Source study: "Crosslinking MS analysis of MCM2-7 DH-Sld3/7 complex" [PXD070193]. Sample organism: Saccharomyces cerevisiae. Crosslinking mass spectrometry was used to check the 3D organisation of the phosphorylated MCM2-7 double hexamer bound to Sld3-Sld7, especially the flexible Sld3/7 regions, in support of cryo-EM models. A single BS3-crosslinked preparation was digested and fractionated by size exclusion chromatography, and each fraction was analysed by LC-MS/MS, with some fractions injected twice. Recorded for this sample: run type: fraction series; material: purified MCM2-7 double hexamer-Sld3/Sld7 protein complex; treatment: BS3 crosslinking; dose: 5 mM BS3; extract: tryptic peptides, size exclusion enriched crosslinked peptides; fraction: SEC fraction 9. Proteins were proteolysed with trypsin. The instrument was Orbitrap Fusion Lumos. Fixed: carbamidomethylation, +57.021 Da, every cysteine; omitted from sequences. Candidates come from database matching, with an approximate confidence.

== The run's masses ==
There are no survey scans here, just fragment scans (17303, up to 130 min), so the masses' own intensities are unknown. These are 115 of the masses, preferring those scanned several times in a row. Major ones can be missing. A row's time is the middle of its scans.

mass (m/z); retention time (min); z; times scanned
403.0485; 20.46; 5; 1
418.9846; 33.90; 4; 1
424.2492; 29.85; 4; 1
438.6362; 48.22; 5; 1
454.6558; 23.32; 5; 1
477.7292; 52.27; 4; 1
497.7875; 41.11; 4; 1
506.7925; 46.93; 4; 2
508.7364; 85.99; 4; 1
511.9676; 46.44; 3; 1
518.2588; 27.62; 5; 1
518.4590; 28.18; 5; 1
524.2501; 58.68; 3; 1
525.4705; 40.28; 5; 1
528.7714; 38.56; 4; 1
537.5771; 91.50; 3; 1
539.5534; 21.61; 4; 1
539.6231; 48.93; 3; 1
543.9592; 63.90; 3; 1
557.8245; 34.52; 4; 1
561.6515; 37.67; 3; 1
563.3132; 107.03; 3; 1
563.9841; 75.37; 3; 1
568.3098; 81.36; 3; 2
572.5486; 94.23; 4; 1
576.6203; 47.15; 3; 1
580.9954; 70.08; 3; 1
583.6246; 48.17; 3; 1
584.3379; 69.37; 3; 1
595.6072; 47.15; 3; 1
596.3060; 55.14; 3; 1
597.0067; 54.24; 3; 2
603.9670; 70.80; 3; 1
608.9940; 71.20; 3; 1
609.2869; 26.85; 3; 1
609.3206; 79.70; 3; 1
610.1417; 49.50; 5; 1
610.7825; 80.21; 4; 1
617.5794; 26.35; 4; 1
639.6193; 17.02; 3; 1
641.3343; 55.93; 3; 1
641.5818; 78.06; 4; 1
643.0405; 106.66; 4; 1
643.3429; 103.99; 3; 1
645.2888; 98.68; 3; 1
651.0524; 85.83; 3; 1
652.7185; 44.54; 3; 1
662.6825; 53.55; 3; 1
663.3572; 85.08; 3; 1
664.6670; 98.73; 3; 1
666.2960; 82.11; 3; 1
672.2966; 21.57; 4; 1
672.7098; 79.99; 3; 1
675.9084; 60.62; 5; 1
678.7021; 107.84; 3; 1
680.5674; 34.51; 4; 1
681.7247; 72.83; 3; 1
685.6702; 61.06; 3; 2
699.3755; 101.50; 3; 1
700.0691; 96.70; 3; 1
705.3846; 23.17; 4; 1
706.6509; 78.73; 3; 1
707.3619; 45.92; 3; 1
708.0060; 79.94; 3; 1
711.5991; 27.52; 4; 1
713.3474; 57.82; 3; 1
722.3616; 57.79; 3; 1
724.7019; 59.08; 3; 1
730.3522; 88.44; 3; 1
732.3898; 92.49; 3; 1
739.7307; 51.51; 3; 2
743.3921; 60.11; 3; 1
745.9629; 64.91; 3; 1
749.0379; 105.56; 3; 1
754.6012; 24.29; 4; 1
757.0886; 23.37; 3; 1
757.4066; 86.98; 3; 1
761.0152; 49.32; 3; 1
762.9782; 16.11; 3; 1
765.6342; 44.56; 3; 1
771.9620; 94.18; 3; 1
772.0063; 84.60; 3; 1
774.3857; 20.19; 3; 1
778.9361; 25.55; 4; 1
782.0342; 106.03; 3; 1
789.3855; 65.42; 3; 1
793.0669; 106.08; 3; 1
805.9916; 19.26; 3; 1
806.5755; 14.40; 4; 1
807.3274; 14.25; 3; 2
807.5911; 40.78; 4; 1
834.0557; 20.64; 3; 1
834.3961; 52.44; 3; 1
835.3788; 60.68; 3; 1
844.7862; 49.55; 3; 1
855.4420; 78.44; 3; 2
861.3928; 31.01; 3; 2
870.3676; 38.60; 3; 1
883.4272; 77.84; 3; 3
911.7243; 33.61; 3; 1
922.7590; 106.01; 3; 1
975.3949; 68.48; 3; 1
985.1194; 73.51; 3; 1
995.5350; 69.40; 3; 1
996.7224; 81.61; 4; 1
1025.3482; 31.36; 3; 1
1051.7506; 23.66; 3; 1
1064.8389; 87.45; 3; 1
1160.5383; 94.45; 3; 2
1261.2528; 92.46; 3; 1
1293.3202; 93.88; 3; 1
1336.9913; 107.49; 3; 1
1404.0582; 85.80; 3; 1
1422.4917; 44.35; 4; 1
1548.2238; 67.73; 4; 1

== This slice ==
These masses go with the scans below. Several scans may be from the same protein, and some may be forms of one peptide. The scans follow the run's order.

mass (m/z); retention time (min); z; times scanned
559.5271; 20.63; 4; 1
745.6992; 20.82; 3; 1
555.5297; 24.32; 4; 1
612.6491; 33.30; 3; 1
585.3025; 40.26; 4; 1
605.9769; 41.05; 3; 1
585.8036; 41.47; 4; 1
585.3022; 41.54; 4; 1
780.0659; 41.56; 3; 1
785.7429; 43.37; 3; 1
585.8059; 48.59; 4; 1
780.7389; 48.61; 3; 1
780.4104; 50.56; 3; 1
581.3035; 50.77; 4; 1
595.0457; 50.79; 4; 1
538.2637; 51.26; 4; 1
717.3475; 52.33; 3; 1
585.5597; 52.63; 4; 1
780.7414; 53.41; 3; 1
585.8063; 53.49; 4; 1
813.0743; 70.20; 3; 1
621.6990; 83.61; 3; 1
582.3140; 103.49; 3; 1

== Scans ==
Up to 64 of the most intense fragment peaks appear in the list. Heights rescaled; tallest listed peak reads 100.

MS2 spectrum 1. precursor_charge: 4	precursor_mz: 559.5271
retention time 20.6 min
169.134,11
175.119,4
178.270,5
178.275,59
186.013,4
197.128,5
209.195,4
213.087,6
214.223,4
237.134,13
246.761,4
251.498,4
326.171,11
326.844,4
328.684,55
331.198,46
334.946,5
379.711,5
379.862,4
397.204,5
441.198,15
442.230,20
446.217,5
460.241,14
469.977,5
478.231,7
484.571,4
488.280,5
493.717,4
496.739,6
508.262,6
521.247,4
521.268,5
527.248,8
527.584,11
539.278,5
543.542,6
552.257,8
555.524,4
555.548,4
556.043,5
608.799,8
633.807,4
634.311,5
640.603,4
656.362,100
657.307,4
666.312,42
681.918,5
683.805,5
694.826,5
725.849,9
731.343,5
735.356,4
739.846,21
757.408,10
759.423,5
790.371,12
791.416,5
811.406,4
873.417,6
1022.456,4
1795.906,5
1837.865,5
Interpreted peaks: y3 331.20 | y4 460.24 | y6 656.36 | y6++ 328.68 | y7 757.41 | b2 237.13 | b7++ 446.22 | b9++ 552.26 | b10++ 608.80 | b11++ 666.31 | b12++ 739.85 | b13++ 790.37 | b13+++ 527.25 | y4-H2O 442.23 | b7-H2O 873.42 | b11-H2O++ 657.31 | int(PV-CO) 169.13 | int(PV) 197.13 | int(PD) 213.09 | int(PDL) 326.17 | int(PDLD) 441.20 | int(HNKQ) 508.26 | b13+++ isotope 527.58
Suggested sequence: VHM[Oxidation]HNKQPDLDFTPVEPSK, highly likely or VHMH[Oxidation]NKQPDLDFTPVEPSK, less likely
Same sequence; the site is what is uncertain.
Protein: DNA replication licensing factor MCM7 (MCM7, P38132)

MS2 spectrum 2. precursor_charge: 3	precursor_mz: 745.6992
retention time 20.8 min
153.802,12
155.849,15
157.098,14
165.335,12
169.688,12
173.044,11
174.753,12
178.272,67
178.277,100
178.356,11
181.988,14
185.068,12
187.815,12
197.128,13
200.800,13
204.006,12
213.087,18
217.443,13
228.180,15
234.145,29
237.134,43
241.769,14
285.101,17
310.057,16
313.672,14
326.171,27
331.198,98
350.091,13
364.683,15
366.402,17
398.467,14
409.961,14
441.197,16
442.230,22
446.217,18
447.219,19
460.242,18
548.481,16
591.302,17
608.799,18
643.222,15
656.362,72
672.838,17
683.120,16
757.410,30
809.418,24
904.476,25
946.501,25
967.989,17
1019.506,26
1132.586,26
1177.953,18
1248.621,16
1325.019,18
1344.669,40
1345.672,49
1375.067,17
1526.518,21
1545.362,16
Same neutral mass as scan 1, at another charge and at about the same time. The peaks in common include scan 1's b2, b7++, b10++, y3, y4, y6 and y7.
Interpreted peaks: y2 234.15 | y3 331.20 | y4 460.24 | y6 656.36 | y7 757.41 | y8 904.48 | y9 1019.51 | y10 1132.59 | y12 1344.67 | y12++ 672.84 | b2 237.13 | b7++ 446.22 | b10++ 608.80 | y3-H2O++ 157.10 | y4-H2O 442.23 | int(PDL) 326.17 | int(PDLD) 441.20 | y12 isotope 1345.67
Suggested sequence: VHM[Oxidation]HNKQPDLDFTPVEPSK, highly likely or VHMH[Oxidation]NKQPDLDFTPVEPSK, less likely
Same sequence; the site is what is uncertain.
Protein: DNA replication licensing factor MCM7 (MCM7, P38132)

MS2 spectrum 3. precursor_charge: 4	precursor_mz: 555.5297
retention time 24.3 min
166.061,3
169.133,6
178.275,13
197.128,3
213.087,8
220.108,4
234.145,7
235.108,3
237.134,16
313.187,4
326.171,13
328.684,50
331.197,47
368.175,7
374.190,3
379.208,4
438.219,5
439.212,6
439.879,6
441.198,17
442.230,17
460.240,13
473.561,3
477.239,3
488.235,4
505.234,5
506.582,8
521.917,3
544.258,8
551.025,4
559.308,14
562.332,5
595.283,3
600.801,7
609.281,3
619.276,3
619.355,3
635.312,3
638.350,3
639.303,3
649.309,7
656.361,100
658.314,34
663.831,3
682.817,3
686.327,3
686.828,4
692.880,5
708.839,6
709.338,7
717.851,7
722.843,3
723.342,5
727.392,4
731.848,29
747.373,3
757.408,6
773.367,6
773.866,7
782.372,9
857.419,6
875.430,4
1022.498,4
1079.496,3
Compared with scan 2, this peptide measures about 15.99 Da lighter. Shared peaks include scan 2's b2, y2, y3, y4, y6 and y7. Shifted by that mass, divided by the ion's charge: scan 2's b7++ to 438.22, b10++ to 600.80.
Interpreted peaks: y2 234.15 | y3 331.20 | y4 460.24 | y5 559.31 | y6 656.36 | y6++ 328.68 | y7 757.41 | y7++ 379.21 | b2 237.13 | b3 368.18 | b4 505.23 | b5 619.28 | b6 747.37 | b6++ 374.19 | b7 875.43 | b7++ 438.22 | b9++ 544.26 | b10++ 600.80 | b11++ 658.31 | b11+++ 439.21 | b12++ 731.85 | b12+++ 488.24 | b13++ 782.37 | b13+++ 521.92 | y3-H2O 313.19 | y4-H2O 442.23 | y6-H2O 638.35 | y12-H2O++ 663.83 | b7-H2O 857.42 | b11-H2O++ 649.31 | b12-H2O++ 722.84 | b12-NH3++ 723.34 | b13-H2O++ 773.37 | a4 477.24 | p-H2O++++ 551.03 | int(PV-CO) 169.13 | int(PV) 197.13 | int(PD) 213.09 | int(PDL) 326.17 | int(PDLD) 441.20 | b13-H2O++ isotope 773.87
Suggested sequence: VHMHNKQPDLDFTPVEPSK, almost certain
Protein: DNA replication licensing factor MCM7 (MCM7, P38132)

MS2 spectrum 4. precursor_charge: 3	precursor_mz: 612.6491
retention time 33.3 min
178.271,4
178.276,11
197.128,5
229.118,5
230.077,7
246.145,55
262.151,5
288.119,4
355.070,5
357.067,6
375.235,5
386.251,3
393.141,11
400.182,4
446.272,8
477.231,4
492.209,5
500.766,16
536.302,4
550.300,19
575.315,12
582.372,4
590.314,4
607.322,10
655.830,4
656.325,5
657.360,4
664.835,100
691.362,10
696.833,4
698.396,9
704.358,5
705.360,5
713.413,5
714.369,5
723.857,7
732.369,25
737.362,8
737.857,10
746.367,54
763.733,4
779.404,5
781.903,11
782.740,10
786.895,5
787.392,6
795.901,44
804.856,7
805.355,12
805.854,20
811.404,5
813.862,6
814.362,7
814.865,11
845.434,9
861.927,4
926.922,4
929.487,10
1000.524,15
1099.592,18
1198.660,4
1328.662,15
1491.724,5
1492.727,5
Interpreted peaks: y2 246.15 | b3 386.25 | b5 582.37 | b6 713.41 | b8 929.49 | b9 1000.52 | b9++ 500.77 | b10 1099.59 | b10++ 550.30 | b11++ 607.32 | b12 1328.66 | b12++ 664.84 | b13 1491.72 | b13++ 746.37 | b14++ 795.90 | b15++ 845.43 | y2-NH3 229.12 | b12-H2O++ 655.83 | b12-NH3++ 656.33 | b13-H2O++ 737.36 | b13-NH3++ 737.86 | b14-H2O++ 786.90 | b14-NH3++ 787.39 | int(PV) 197.13 | int(ND) 230.08 | int(SEA) 288.12 | int(NDY) 393.14 | int(AVND) 400.18 | int(DYVV) 477.23 | int(VNDY) 492.21 | b13 isotope 1492.73
Suggested sequence: TKRPVMSEAVNDYVVQ, almost certain
Protein: DNA replication licensing factor MCM7 (MCM7, P38132)

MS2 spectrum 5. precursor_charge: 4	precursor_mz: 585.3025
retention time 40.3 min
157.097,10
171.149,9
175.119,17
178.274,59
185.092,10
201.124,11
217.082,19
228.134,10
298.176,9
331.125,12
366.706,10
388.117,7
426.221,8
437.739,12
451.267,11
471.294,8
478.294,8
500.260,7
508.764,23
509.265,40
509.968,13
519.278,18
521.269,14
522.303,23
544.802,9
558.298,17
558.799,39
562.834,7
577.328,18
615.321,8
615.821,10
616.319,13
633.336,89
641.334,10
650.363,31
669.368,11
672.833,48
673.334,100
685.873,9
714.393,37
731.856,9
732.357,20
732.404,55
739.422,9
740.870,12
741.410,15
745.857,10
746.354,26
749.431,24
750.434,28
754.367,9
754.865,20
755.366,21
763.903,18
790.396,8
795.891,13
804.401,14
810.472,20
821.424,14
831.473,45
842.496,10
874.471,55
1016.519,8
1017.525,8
Interpreted peaks: none made
Suggested sequence: none found

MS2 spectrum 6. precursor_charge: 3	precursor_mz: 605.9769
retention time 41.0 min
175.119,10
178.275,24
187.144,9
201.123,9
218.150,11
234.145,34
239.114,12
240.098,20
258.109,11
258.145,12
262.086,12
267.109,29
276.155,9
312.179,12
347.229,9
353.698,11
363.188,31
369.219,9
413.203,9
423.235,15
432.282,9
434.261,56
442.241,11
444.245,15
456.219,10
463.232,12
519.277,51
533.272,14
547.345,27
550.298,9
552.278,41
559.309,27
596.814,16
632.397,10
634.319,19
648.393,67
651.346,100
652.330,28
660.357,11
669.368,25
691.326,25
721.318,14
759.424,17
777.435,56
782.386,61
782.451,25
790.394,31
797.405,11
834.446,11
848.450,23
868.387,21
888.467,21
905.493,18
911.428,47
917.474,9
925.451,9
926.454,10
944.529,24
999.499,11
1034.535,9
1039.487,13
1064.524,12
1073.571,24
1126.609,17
Interpreted peaks: y2 234.15 | y3 347.23 | y4 434.26 | y5 547.35 | y6 648.39 | y7 777.44 | y8 905.49 | y9 1034.54 | b4 423.24 | b5 552.28 | b6 651.35 | b7 782.39 | b8 911.43 | b8++ 456.22 | b9 1039.49 | y7-H2O 759.42 | y8-NH3 888.47 | y8-H2O++ 444.25 | int(IS) 201.12 | int(HE-CO) 239.11 | int(EQ-H2O) 240.10 | int(EQ) 258.11 | int(HE) 267.11
Suggested sequence: TAIHEVMEQQ[Deamidated]TISISK, almost certain
Protein: DNA replication licensing factor MCM7 (MCM7, P38132)

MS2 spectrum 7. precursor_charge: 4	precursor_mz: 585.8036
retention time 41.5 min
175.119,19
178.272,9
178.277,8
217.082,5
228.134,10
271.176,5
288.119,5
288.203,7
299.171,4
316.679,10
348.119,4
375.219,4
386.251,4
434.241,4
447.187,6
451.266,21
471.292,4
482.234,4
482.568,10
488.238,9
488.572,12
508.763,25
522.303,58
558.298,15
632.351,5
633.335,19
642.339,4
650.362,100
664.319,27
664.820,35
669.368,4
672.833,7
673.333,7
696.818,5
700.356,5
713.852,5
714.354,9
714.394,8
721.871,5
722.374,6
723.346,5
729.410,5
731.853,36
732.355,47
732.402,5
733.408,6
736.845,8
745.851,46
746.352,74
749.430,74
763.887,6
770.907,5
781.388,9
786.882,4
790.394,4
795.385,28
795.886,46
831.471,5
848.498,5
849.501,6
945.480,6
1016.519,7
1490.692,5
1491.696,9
Interpreted peaks: y1 175.12 | y2 288.20 | y3 451.27 | y4 522.30 | y5 650.36 | y6 749.43 | y6++ 375.22 | y7 848.50 | b3 386.25 | b17++ 945.48 | y2-NH3 271.18 | y3-NH3 434.24 | y5-NH3 633.34 | y6-NH3 732.40 | y7-NH3 831.47 | int(SEA) 288.12 | int(VQA) 299.17 | int(VMSE) 447.19
Suggested sequence: TKRPVMSEAVN[Deamidated]DYVVQAYIR, less likely or TKR[Deamidated]PVMSEAVNDYVVQAYIR, less likely
Same sequence; the site is what is uncertain.
Protein: DNA replication licensing factor MCM7 (MCM7, P38132), if the peptide is right

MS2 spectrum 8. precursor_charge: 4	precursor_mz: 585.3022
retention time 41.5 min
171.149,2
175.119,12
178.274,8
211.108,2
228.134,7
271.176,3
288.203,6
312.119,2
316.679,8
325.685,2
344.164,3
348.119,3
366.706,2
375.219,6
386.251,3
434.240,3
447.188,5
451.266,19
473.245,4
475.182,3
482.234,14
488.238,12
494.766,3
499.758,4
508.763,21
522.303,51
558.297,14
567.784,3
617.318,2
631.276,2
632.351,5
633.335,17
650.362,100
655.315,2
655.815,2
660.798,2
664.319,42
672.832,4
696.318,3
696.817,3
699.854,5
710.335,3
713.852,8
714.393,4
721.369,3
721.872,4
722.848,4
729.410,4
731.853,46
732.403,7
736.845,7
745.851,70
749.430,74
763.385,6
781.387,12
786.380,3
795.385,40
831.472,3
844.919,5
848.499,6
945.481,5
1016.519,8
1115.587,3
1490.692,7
Interpreted peaks: y1 175.12 | y2 288.20 | y3 451.27 | y4 522.30 | y5 650.36 | y5++ 325.69 | y6 749.43 | y6++ 375.22 | y7 848.50 | b3 386.25 | b6 729.41 | b8 945.48 | b8++ 473.25 | b9 1016.52 | b9++ 508.76 | b10 1115.59 | b10++ 558.30 | b12++ 664.32 | b13 1490.69 | b13++ 745.85 | b14++ 795.39 | b15++ 844.92 | y2-NH3 271.18 | y3-NH3 434.24 | y5-NH3 633.34 | y6-NH3 732.40 | y6-NH3++ 366.71 | y7-NH3 831.47 | b9-H2O++ 499.76 | b12-H2O++ 655.32 | b13-H2O++ 736.85 | b14-H2O++ 786.38 | int(VQ) 228.13 | int(VN[Ammonia-loss]D) 312.12 | int(PVM[Oxidation]) 344.16 | int(VN[Ammonia-loss]DY) 475.18 | int(PVM[Oxidation]SEA) 631.28 | b12-H2O++ isotope 655.82
Suggested sequence: TKRPVM[Oxidation]SEAVN[Ammonia-loss]DYVVQAYIR, more likely than not
Protein: DNA replication licensing factor MCM7 (MCM7, P38132), if the peptide is right

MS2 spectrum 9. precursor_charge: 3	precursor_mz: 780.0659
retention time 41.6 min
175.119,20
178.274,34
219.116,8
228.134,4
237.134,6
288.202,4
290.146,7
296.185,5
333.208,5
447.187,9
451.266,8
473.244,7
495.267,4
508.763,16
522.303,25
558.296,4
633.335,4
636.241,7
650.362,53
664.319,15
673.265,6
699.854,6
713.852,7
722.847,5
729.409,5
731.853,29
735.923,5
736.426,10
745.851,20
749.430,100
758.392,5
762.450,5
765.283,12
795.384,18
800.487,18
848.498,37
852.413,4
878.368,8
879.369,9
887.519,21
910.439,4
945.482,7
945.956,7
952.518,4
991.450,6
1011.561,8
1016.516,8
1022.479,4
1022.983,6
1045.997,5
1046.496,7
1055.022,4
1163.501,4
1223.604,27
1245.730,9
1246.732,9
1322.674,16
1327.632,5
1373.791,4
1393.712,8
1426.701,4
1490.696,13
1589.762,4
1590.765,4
Interpreted peaks: y1 175.12 | y2 288.20 | y3 451.27 | y4 522.30 | y5 650.36 | y6 749.43 | y7 848.50 | y8 1011.56 | y10 1223.60 | y11 1322.67 | y12 1393.71 | y18++ 1055.02 | b6 729.41 | b8 945.48 | b8++ 473.24 | b9 1016.52 | b9++ 508.76 | b10++ 558.30 | b12 1327.63 | b12++ 664.32 | b13 1490.70 | b13++ 745.85 | b14 1589.76 | b14++ 795.38 | y5-NH3 633.34 | b9-CH4SO 952.52 | b13-CH4SO 1426.70 | int(VQ) 228.13 | b14 isotope 1590.77
Suggested sequence: TKRPVM[Oxidation]SEAVN[Ammonia-loss]DYVVQAYIR, more likely than not
Protein: DNA replication licensing factor MCM7 (MCM7, P38132), if the peptide is right

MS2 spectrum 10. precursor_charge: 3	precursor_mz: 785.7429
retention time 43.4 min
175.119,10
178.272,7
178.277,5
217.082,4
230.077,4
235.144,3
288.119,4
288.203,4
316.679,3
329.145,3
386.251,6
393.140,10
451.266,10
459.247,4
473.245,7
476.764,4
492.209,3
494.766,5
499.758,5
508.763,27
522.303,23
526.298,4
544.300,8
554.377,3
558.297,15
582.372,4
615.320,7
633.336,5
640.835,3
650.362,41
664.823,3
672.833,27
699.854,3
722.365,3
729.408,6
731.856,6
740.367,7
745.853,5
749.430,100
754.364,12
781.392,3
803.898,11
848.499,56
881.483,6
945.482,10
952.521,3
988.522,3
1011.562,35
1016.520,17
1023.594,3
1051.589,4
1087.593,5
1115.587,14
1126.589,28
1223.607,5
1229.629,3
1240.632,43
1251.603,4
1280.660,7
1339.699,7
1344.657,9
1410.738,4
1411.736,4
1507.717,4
Interpreted peaks: y1 175.12 | y2 288.20 | y3 451.27 | y4 522.30 | y5 650.36 | y6 749.43 | y7 848.50 | y8 1011.56 | y9 1126.59 | y10 1240.63 | y11 1339.70 | y12 1410.74 | b3 386.25 | b5 582.37 | b6 729.41 | b8 945.48 | b8++ 473.25 | b9 1016.52 | b9++ 508.76 | b10 1115.59 | b10++ 558.30 | b11 1229.63 | b11++ 615.32 | b12 1344.66 | b12++ 672.83 | b13 1507.72 | b13++ 754.36 | b14++ 803.90 | y5-NH3 633.34 | y10-NH3 1223.61 | b8-CH4SO 881.48 | b9-CH4SO 952.52 | b9-H2O++ 499.76 | b10-CH4SO 1051.59 | b12-CH4SO 1280.66 | b13-NH3++ 745.85 | a5 554.38 | a9 988.52 | a10 1087.59 | int(SE) 217.08 | int(ND) 230.08 | int(SEA) 288.12 | int(VND) 329.15 | int(NDY) 393.14 | int(VNDY) 492.21 | y12 isotope 1411.74
Suggested sequence: TKRPVM[Oxidation]SEAVNDYVVQAYIR, almost certain
Protein: DNA replication licensing factor MCM7 (MCM7, P38132)

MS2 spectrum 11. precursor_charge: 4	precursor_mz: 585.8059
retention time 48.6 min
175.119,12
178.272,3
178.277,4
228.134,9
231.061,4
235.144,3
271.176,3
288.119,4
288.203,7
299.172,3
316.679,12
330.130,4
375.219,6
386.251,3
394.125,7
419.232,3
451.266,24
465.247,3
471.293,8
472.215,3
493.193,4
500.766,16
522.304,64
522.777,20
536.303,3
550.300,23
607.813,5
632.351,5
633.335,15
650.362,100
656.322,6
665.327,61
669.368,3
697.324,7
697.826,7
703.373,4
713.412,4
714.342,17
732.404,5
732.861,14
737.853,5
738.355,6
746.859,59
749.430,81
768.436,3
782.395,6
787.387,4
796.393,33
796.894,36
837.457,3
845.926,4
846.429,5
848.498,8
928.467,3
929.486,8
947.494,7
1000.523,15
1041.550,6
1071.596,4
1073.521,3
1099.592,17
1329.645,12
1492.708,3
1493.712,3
Relative to scan 10, the neutral mass is about 15.01 Da lighter. Recurring here: scan 10's b3, y1, y2, y3, y4, y5, y6 and y7. Shifted by that mass, divided by the ion's charge: that scan's b11++ to 607.81, b12 to 1329.65, b12++ to 665.33, b13 to 1492.71, b13++ to 746.86.
Interpreted peaks: y1 175.12 | y2 288.20 | y3 451.27 | y4 522.30 | y5 650.36 | y6 749.43 | y6++ 375.22 | y7 848.50 | b3 386.25 | b6 713.41 | b8 929.49 | b8++ 465.25 | b9 1000.52 | b9++ 500.77 | b10 1099.59 | b10++ 550.30 | b11++ 607.81 | b12 1329.65 | b12++ 665.33 | b13 1492.71 | b13++ 746.86 | b14++ 796.39 | b15++ 845.93 | y2-NH3 271.18 | y5-NH3 633.34 | y6-NH3 732.40 | b12-H2O++ 656.32 | b13-H2O++ 737.85 | b14-H2O++ 787.39 | a10 1071.60 | int(VQ) 228.13 | int(N[Deamidated]D) 231.06 | int(SEA) 288.12 | int(VQA) 299.17 | int(VN[Deamidated]D) 330.13 | int(N[Deamidated]DY) 394.13 | int(VN[Deamidated]DY) 493.19 | b13-H2O++ isotope 738.36 | b14++ isotope 796.89 | b15++ isotope 846.43 | b13 isotope 1493.71
Suggested sequence: TKRPVMSEAVN[Deamidated]DYVVQAYIR, almost certain
Protein: DNA replication licensing factor MCM7 (MCM7, P38132)

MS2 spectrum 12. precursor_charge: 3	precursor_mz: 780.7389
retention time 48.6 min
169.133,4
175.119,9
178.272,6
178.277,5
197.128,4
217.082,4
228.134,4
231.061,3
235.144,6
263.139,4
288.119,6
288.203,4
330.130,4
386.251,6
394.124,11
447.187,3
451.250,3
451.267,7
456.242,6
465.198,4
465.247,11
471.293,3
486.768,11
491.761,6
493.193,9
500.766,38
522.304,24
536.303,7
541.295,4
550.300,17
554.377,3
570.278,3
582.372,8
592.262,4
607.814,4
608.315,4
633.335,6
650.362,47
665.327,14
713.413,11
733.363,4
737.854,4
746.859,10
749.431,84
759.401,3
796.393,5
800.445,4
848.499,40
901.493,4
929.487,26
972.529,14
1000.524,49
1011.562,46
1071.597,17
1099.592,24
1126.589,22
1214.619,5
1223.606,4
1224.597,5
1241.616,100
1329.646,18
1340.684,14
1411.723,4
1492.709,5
Same neutral mass as scan 11, in a different charge state and at about the same time. The peaks in common include that scan's b14++, y1, y2, y3, y4, y5, y6 and y7.
Interpreted peaks: y1 175.12 | y2 288.20 | y3 451.27 | y4 522.30 | y5 650.36 | y6 749.43 | y7 848.50 | y8 1011.56 | y9 1126.59 | y10 1241.62 | y11 1340.68 | y12 1411.72 | b3 386.25 | b5 582.37 | b6 713.41 | b7 800.45 | b8 929.49 | b8++ 465.25 | b9 1000.52 | b9++ 500.77 | b10 1099.59 | b10++ 550.30 | b11 1214.62 | b11++ 607.81 | b12 1329.65 | b12++ 665.33 | b13 1492.71 | b13++ 746.86 | b14++ 796.39 | y5-NH3 633.34 | y10-H2O 1223.61 | y10-NH3 1224.60 | b8-H2O++ 456.24 | b9-H2O++ 491.76 | b10-H2O++ 541.30 | b13-H2O++ 737.85 | a5 554.38 | a8 901.49 | a9 972.53 | a10 1071.60 | int(PV-CO) 169.13 | int(PV) 197.13 | int(SE) 217.08 | int(VQ) 228.13 | int(N[Deamidated]D) 231.06 | int(YV-CO) 235.14 | int(YV) 263.14 | int(SEA) 288.12 | int(VN[Deamidated]D) 330.13 | int(N[Deamidated]DY) 394.12 | int(VMSE) 447.19 | int(VN[Deamidated]DY) 493.19 | b11++ isotope 608.32
Suggested sequence: TKRPVMSEAVN[Deamidated]DYVVQAYIR, almost certain
Protein: DNA replication licensing factor MCM7 (MCM7, P38132)

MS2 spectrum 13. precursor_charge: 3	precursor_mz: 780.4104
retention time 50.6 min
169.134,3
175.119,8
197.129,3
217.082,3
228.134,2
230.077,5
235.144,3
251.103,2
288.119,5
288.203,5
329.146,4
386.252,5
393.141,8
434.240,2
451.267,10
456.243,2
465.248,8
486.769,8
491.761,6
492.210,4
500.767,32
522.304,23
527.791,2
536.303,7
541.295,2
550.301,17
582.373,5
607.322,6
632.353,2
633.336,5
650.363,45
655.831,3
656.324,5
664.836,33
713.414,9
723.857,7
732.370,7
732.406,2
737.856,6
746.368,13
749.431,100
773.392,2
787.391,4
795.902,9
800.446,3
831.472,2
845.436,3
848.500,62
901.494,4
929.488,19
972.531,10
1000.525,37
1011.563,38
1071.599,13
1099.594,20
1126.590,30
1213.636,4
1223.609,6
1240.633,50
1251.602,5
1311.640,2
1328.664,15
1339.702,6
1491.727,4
Against scan 11, this peptide measures about 0.99 Da lighter. The peaks in common include scan 11's b10++, y1, y2, y3, y4, y5, y6 and y7. Shifted by that mass, divided by the ion's charge: scan 11's b11++ to 607.32, b12 to 1328.66, b12++ to 664.84, b13 to 1491.73, b13++ to 746.37.
Interpreted peaks: y1 175.12 | y2 288.20 | y3 451.27 | y4 522.30 | y5 650.36 | y6 749.43 | y7 848.50 | y8 1011.56 | y9 1126.59 | y10 1240.63 | y11 1339.70 | b3 386.25 | b5 582.37 | b6 713.41 | b7 800.45 | b8 929.49 | b8++ 465.25 | b9 1000.53 | b9++ 500.77 | b10 1099.59 | b10++ 550.30 | b11 1213.64 | b11++ 607.32 | b12 1328.66 | b12++ 664.84 | b13 1491.73 | b13++ 746.37 | b14++ 795.90 | b15++ 845.44 | y3-NH3 434.24 | y5-NH3 633.34 | y6-NH3 732.41 | y7-NH3 831.47 | y10-NH3 1223.61 | b8-H2O++ 456.24 | b9-H2O++ 491.76 | b10-H2O++ 541.30 | b12-NH3 1311.64 | b12-H2O++ 655.83 | b12-NH3++ 656.32 | b13-NH3++ 737.86 | b14-NH3++ 787.39 | a8 901.49 | a9 972.53 | a10 1071.60 | int(PV-CO) 169.13 | int(PV) 197.13 | int(SE) 217.08 | int(VQ) 228.13 | int(ND) 230.08 | int(SEA) 288.12 | int(VND) 329.15 | int(NDY) 393.14 | int(VNDY) 492.21
Suggested sequence: TKRPVMSEAVNDYVVQAYIR, almost certain
Protein: DNA replication licensing factor MCM7 (MCM7, P38132)

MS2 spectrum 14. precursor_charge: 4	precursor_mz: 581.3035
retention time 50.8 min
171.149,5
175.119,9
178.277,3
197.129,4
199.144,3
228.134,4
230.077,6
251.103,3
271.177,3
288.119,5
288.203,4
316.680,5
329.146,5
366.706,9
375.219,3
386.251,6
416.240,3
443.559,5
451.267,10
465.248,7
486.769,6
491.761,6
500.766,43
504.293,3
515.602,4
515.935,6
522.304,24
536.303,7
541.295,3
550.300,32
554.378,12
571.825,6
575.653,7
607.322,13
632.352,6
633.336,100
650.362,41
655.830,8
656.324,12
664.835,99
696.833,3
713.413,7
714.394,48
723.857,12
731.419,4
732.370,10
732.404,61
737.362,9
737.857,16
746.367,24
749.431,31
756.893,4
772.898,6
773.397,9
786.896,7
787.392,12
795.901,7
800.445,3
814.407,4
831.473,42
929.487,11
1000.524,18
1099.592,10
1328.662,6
Interpreted peaks: none made
Suggested sequence: no confident match

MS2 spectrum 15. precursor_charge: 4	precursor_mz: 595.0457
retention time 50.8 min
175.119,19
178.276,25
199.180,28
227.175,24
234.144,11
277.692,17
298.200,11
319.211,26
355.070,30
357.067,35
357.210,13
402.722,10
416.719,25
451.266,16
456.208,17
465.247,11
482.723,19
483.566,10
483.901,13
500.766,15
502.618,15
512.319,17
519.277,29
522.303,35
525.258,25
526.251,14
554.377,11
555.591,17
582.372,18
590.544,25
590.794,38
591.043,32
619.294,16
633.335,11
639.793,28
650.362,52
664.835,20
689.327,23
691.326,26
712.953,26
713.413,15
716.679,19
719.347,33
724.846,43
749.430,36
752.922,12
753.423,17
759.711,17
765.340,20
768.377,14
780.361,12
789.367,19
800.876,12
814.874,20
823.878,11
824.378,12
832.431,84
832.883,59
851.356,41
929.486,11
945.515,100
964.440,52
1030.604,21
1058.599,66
Against scan 13, this peptide measures about 37.94 Da heavier. Shared peaks include scan 13's b8, b8++, b9++, y1, y3, y4, y5 and y6. Moved by the same mass, divided by the ion's charge: scan 13's b13++ to 765.34, b14++ to 814.87.
Interpreted peaks: y1 175.12 | y3 451.27 | y4 522.30 | y5 650.36 | y6 749.43 | y10++ 639.79 | y11++ 689.33 | y12++ 724.85 | y13++ 789.37 | y14++ 832.88 | y18+++ 716.68 | b5 582.37 | b6 713.41 | b6++ 357.21 | b8 929.49 | b8++ 465.25 | b9++ 500.77 | b12+++ 456.21 | b13++ 765.34 | b14++ 814.87 | b16+++ 619.29 | y5-NH3 633.34 | y13-H2O++ 780.36 | y14-H2O++ 823.88 | y14-NH3++ 824.38 | a5 554.38 | p-H2O++++ 590.54 | p-NH3++++ 590.79 | p-NH3++++ isotope 591.04
Suggested sequence: TKRPVMSEAVNDYVVQAYIR, carrying a calcium ion in place of two protons (+37.947 Da) at an undetermined site, highly likely
Protein: DNA replication licensing factor MCM7 (MCM7, P38132)

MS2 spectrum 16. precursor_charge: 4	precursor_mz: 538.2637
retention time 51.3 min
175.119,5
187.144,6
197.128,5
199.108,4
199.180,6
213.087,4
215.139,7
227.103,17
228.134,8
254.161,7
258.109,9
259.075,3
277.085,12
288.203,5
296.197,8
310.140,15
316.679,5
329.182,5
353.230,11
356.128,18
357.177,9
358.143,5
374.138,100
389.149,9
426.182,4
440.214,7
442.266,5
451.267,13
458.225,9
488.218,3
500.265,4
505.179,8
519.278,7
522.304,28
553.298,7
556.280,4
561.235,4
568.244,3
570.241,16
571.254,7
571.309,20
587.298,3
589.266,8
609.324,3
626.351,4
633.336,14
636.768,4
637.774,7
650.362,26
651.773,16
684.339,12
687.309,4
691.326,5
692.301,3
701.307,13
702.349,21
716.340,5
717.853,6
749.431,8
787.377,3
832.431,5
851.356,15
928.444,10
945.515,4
Compared with scan 10, this peptide measures about 205.18 Da lighter. Recurring here: that scan's y1, y2, y3, y4, y5 and y6. Moved by the same mass, divided by the ion's charge: scan 10's b12++ to 570.24 (b10++ here), b13++ to 651.77 (b11++ here), b14++ to 701.31 (b12++ here).
Interpreted peaks: y1 175.12 | y2 288.20 | y3 451.27 | y4 522.30 | y5 650.36 | y6 749.43 | y12++ 717.85 | b2 254.16 | b3 353.23 | b4 500.27 | b5 587.30 | b6 716.34 | b7 787.38 | b10++ 570.24 | b11++ 651.77 | b12++ 701.31 | y5-NH3 633.34 | b10-H2O++ 561.24 | b12-H2O++ 692.30
Suggested sequence: RPVM[Oxidation]SEAVNDYVVQAYIR, carrying an aluminium ion in place of three protons (+23.958 Da) at an undetermined site, highly likely
Protein: DNA replication licensing factor MCM7 (MCM7, P38132)

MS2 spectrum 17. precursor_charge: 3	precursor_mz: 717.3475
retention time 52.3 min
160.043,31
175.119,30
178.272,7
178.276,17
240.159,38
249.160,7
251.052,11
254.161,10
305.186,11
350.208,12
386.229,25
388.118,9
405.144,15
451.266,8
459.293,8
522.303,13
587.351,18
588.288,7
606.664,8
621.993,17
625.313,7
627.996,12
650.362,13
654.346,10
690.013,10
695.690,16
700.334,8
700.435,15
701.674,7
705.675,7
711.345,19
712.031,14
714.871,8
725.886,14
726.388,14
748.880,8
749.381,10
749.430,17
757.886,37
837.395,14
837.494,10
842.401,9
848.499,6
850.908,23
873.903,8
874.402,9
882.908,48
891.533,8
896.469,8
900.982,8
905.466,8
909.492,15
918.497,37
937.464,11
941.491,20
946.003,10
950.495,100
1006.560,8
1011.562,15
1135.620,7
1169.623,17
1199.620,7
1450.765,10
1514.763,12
Interpreted peaks: y1 175.12 | y3 451.27 | y4 522.30 | y5 650.36 | y6 749.43 | y7 848.50 | y8 1011.56 | b2 254.16 | p-H2O+++ 711.35
Suggested sequence: RPVM[Oxidation]SEAVNDYVVQAYIR with an aluminium ion in place of three protons (+23.958 Da); the site is not settled, about even
Protein: DNA replication licensing factor MCM7 (MCM7, P38132), if the peptide is right

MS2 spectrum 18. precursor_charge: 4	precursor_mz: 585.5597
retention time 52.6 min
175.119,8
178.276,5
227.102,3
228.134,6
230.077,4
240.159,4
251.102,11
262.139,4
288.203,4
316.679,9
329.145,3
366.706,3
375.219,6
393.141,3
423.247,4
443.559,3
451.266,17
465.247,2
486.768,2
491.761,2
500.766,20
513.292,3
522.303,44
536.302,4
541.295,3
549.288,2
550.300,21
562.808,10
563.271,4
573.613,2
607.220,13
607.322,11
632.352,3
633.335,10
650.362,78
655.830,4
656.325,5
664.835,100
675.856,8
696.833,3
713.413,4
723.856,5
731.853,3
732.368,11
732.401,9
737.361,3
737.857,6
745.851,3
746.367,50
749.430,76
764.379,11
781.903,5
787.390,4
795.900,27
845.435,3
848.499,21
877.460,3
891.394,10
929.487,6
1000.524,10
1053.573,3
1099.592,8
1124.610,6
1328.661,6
The same neutral mass as scan 13, in a different charge state, but 2 min later. Shared peaks include scan 13's b15++, y1, y2, y3, y4, y5, y6 and y7.
Interpreted peaks: y1 175.12 | y2 288.20 | y3 451.27 | y4 522.30 | y5 650.36 | y6 749.43 | y6++ 375.22 | y7 848.50 | b6 713.41 | b8 929.49 | b8++ 465.25 | b9 1000.52 | b9++ 500.77 | b10 1099.59 | b10++ 550.30 | b11++ 607.32 | b12 1328.66 | b12++ 664.84 | b12+++ 443.56 | b13++ 746.37 | b14++ 795.90 | b15++ 845.44 | y5-NH3 633.34 | y6-NH3 732.40 | y6-NH3++ 366.71 | b9-H2O++ 491.76 | b10-H2O++ 541.30 | b12-H2O++ 655.83 | b12-NH3++ 656.33 | b13-H2O++ 737.36 | b13-NH3++ 737.86 | b14-NH3++ 787.39 | int(VQ) 228.13 | int(ND) 230.08 | int(VND) 329.15 | int(NDY) 393.14
Suggested sequence: TKRPVMSEAVNDYVVQAYIR, almost certain
Protein: DNA replication licensing factor MCM7 (MCM7, P38132)

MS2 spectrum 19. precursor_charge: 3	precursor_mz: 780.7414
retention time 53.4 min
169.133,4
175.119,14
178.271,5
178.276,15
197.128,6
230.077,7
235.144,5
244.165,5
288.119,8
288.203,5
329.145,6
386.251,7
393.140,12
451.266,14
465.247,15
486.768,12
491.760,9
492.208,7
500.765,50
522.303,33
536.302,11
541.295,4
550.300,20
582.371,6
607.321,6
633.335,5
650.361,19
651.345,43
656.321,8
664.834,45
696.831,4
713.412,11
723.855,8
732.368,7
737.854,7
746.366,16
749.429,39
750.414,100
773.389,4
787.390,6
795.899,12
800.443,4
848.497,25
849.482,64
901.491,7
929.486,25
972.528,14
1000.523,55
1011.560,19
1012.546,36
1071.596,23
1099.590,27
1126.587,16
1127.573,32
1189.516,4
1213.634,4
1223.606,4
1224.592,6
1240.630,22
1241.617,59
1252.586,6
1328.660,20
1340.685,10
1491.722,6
Same precursor as scan 12, but 5 min later. A modification may sit on another residue here, which would move the fragments between the two sites. Recurring here: that scan's b10, b10++, y1, y2, y3, y4, y10 and y11.
Interpreted peaks: y1 175.12 | y2 288.20 | y3 451.27 | y4 522.30 | y5 651.35 | y6 750.41 | y7 849.48 | y8 1012.55 | y9 1127.57 | y10 1241.62 | y11 1340.69 | b3 386.25 | b5 582.37 | b6 713.41 | b7 800.44 | b8 929.49 | b8++ 465.25 | b9 1000.52 | b9++ 500.77 | b10 1099.59 | b10++ 550.30 | b11 1213.63 | b11++ 607.32 | b12 1328.66 | b12++ 664.83 | b13 1491.72 | b13++ 746.37 | b14++ 795.90 | y10-H2O 1223.61 | y10-NH3 1224.59 | b9-H2O++ 491.76 | b10-H2O++ 541.30 | b12-NH3++ 656.32 | b13-NH3++ 737.85 | b14-NH3++ 787.39 | a8 901.49 | a9 972.53 | a10 1071.60 | int(PV-CO) 169.13 | int(PV) 197.13 | int(ND) 230.08 | int(SEA) 288.12 | int(VND) 329.15 | int(NDY) 393.14 | int(VNDY) 492.21
Suggested sequence: TKRPVMSEAVNDYVVQ[Deamidated]AYIR, more likely than not or TKRPVMSEAVNDYVVQAYIR picked at isotope +1, less likely
The 1 Da shift has two readings: isotope or deamidation.
Protein: DNA replication licensing factor MCM7 (MCM7, P38132)

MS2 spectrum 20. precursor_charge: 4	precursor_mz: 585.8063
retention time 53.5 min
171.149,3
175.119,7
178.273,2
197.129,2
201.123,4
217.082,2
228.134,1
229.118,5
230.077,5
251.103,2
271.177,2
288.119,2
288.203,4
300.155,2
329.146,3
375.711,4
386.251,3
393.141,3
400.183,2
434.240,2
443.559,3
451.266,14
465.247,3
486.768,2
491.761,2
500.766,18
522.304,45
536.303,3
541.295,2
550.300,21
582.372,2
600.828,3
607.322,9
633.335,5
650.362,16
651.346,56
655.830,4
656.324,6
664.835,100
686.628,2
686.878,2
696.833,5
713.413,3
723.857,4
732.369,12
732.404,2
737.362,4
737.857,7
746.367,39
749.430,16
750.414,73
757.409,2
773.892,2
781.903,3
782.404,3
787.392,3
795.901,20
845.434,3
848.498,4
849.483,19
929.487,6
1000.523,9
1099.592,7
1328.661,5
Same neutral mass as scan 12, at another charge, but 5 min later. A modification may sit on another residue here, which would move the fragments between the two sites. Shared peaks include that scan's b9, b9++, b10, b10++, y1, y2, y3 and y4.
Interpreted peaks: y1 175.12 | y2 288.20 | y3 451.27 | y4 522.30 | y5 651.35 | y6 750.41 | y6++ 375.71 | y7 849.48 | b3 386.25 | b5 582.37 | b6 713.41 | b8 929.49 | b8++ 465.25 | b9 1000.52 | b9++ 500.77 | b10 1099.59 | b10++ 550.30 | b11++ 607.32 | b12 1328.66 | b12++ 664.84 | b12+++ 443.56 | b13++ 746.37 | b14++ 795.90 | b15++ 845.43 | y2-NH3 271.18 | y3-NH3 434.24 | b9-H2O++ 491.76 | b10-H2O++ 541.30 | b12-H2O++ 655.83 | b12-NH3++ 656.32 | b13-H2O++ 737.36 | b13-NH3++ 737.86 | b14-NH3++ 787.39 | int(PV) 197.13 | int(VQ[Deamidated]-CO) 201.12 | int(SE) 217.08 | int(VQ[Deamidated]) 229.12 | int(ND) 230.08 | int(SEA) 288.12 | int(EAV) 300.16 | int(VND) 329.15 | int(NDY) 393.14 | int(AVND) 400.18
Suggested sequence: TKRPVMSEAVNDYVVQ[Deamidated]AYIR, almost certain
Protein: DNA replication licensing factor MCM7 (MCM7, P38132)

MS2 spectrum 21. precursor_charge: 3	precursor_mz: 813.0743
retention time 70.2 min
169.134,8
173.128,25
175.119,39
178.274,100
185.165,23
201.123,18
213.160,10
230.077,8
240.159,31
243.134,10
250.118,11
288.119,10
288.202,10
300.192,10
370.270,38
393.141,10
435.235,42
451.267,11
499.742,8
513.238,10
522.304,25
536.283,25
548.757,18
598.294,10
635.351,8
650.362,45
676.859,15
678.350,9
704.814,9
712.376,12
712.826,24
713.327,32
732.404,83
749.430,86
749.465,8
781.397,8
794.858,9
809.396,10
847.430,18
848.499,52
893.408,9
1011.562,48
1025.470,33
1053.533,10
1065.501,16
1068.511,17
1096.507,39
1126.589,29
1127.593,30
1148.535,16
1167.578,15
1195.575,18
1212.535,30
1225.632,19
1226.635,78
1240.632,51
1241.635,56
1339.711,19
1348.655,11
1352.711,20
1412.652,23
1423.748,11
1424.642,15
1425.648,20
Interpreted peaks: y1 175.12 | y2 288.20 | y3 451.27 | y4 522.30 | y5 650.36 | y6 749.43 | y7 848.50 | y8 1011.56 | y9 1126.59 | y10 1240.63 | y11 1339.71 | y17++ 1025.47 | y19++ 1167.58 | b12 1424.64 | b12++ 712.83 | b15++ 893.41 | y6-NH3 732.40 | b6-NH3 712.38 | b18-H2O++ 1065.50 | int(ND) 230.08 | int(NDY) 393.14 | b12++ isotope 713.33 | y9 isotope 1127.59 | y10 isotope 1241.64 | b12 isotope 1425.65
Suggested sequence: TKRPVM[Oxidation]S[Phospho]EAVNDYVVQAYIR picked at isotope +2, more likely than not or T[Phospho]KRPVM[Oxidation]SEAVNDYVVQAYIR picked at isotope +2, less likely
Same sequence; the site is what is uncertain.
Protein: DNA replication licensing factor MCM7 (MCM7, P38132)

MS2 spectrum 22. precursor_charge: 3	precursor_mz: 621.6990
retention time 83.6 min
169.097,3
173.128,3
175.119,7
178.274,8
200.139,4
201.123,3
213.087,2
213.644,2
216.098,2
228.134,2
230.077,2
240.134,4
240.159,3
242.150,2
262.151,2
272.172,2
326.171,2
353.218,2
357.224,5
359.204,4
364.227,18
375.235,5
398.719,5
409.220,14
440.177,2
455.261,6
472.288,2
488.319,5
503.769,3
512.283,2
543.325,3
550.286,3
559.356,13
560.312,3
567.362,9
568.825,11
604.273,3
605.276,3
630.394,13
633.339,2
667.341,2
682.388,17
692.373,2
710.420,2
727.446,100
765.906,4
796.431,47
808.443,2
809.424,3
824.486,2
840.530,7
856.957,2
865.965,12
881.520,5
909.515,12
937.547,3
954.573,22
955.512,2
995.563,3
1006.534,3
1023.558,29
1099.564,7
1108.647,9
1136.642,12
Interpreted peaks: y1 175.12 | y2 262.15 | y3 375.24 | y4 488.32 | y5 559.36 | y6 630.39 | y7 727.45 | y7++ 364.23 | y8 840.53 | y9 954.57 | b3 357.22 | b5 567.36 | b6 682.39 | b7 796.43 | b7++ 398.72 | b8 909.52 | b8++ 455.26 | b9 1023.56 | b9++ 512.28 | b10 1136.64 | b10++ 568.83 | y7-NH3 710.42 | y9-NH3 937.55 | b9-NH3 1006.53 | b9-NH3++ 503.77 | b10-NH3++ 560.31 | a8 881.52 | a9 995.56 | a10 1108.65 | int(PA) 169.10 | int(LS-CO) 173.13 | int(NI-CO) 200.14 | int(LS) 201.12 | int(NI) 228.13 | int(DN) 230.08 | int(PAA) 240.13 | int(PLD) 326.17 | int(LPAA) 353.22 | int(PLDNIN) 667.34
Suggested sequence: RLSPLDNINLPAALLSR, almost certain
Protein: DNA replication licensing factor MCM7 (MCM7, P38132)

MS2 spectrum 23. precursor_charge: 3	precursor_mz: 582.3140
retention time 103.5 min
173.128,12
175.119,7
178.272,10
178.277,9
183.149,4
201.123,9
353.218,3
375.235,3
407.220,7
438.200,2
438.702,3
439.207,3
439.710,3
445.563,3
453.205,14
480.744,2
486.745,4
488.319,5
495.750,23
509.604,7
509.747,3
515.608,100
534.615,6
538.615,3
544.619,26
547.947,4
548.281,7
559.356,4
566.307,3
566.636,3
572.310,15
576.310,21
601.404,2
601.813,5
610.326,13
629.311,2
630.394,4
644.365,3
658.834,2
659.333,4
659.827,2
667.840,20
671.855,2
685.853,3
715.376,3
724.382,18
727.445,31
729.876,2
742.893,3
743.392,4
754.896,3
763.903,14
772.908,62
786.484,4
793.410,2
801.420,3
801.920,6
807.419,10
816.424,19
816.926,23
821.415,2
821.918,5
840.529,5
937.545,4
Against scan 22, this peptide measures about 118.15 Da lighter. Recurring here: that scan's y1, y3, y4, y5, y6, y7 and y8.
Interpreted peaks: y1 175.12 | y3 375.24 | y4 488.32 | y5 559.36 | y6 630.39 | y7 727.45 | y8 840.53 | y12++ 667.84 | y13++ 724.38 | y14++ 772.91 | y14+++ 515.61 | y15++ 816.42 | y15+++ 544.62 | b2 201.12 | y9-NH3 937.55 | y12-H2O++ 658.83 | y12-NH3++ 659.33 | y13-H2O++ 715.38 | y14-H2O++ 763.90 | y15-H2O++ 807.42 | a2 173.13 | p-H2O+++ 576.31 | int(LPAA) 353.22 | y15++ isotope 816.93
Suggested sequence: LSPLDNINLPAALLSR plus a calcium ion in place of two protons (+37.947 Da), site not determined, highly likely
Protein: DNA replication licensing factor MCM7 (MCM7, P38132)

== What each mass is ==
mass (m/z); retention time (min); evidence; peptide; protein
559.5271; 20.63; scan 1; VHM[Oxidation]HNKQPDLDFTPVEPSK (site uncertain); MCM7
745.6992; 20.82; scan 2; VHM[Oxidation]HNKQPDLDFTPVEPSK (site uncertain); MCM7
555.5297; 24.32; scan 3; VHMHNKQPDLDFTPVEPSK; MCM7
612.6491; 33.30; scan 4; TKRPVMSEAVNDYVVQ; MCM7
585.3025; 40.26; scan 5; not assigned; -
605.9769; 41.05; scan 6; TAIHEVMEQQ[Deamidated]TISISK; MCM7
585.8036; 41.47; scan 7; TKRPVMSEAVN[Deamidated]DYVVQAYIR (only a guess); MCM7, if the peptide is right
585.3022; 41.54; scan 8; TKRPVM[Oxidation]SEAVN[Ammonia-loss]DYVVQAYIR (uncertain); MCM7, if the peptide is right
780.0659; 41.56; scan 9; TKRPVM[Oxidation]SEAVN[Ammonia-loss]DYVVQAYIR (uncertain); MCM7, if the peptide is right
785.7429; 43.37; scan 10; TKRPVM[Oxidation]SEAVNDYVVQAYIR; MCM7
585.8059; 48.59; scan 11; TKRPVMSEAVN[Deamidated]DYVVQAYIR; MCM7
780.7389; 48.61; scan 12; TKRPVMSEAVN[Deamidated]DYVVQAYIR; MCM7
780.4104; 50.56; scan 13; TKRPVMSEAVNDYVVQAYIR; MCM7
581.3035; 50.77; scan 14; not assigned; -
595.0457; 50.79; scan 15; TKRPVMSEAVNDYVVQAYIR plus a calcium ion in place of two protons (+37.947 Da), site not determined; MCM7
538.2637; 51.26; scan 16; RPVM[Oxidation]SEAVNDYVVQAYIR with an aluminium ion in place of three protons (+23.958 Da); the site is not settled; MCM7
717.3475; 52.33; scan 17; RPVM[Oxidation]SEAVNDYVVQAYIR + an aluminium ion in place of three protons (+23.958 Da) (site open) (only a guess); MCM7, if the peptide is right
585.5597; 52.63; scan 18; TKRPVMSEAVNDYVVQAYIR; MCM7
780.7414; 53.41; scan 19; TKRPVMSEAVNDYVVQ[Deamidated]AYIR (uncertain); MCM7
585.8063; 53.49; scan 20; TKRPVMSEAVNDYVVQ[Deamidated]AYIR; MCM7
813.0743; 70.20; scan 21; TKRPVM[Oxidation]S[Phospho]EAVNDYVVQAYIR picked at isotope +2 (site uncertain); MCM7
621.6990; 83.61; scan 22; RLSPLDNINLPAALLSR; MCM7
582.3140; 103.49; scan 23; LSPLDNINLPAALLSR + a calcium ion in place of two protons (+37.947 Da) (site open); MCM7

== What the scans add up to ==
- Scans 1, 2, 3, 4, 6, 10, 11, 12, 13, 15, 16, 18, 19, 20, 21, 22 and 23: 7 peptides of DNA replication licensing factor MCM7 (MCM7, P38132). These scans cover residues 535-550, 577-593, 619-637 and 647-666 of its 845 residues. Scans 7, 8, 9 and 17 may belong here too.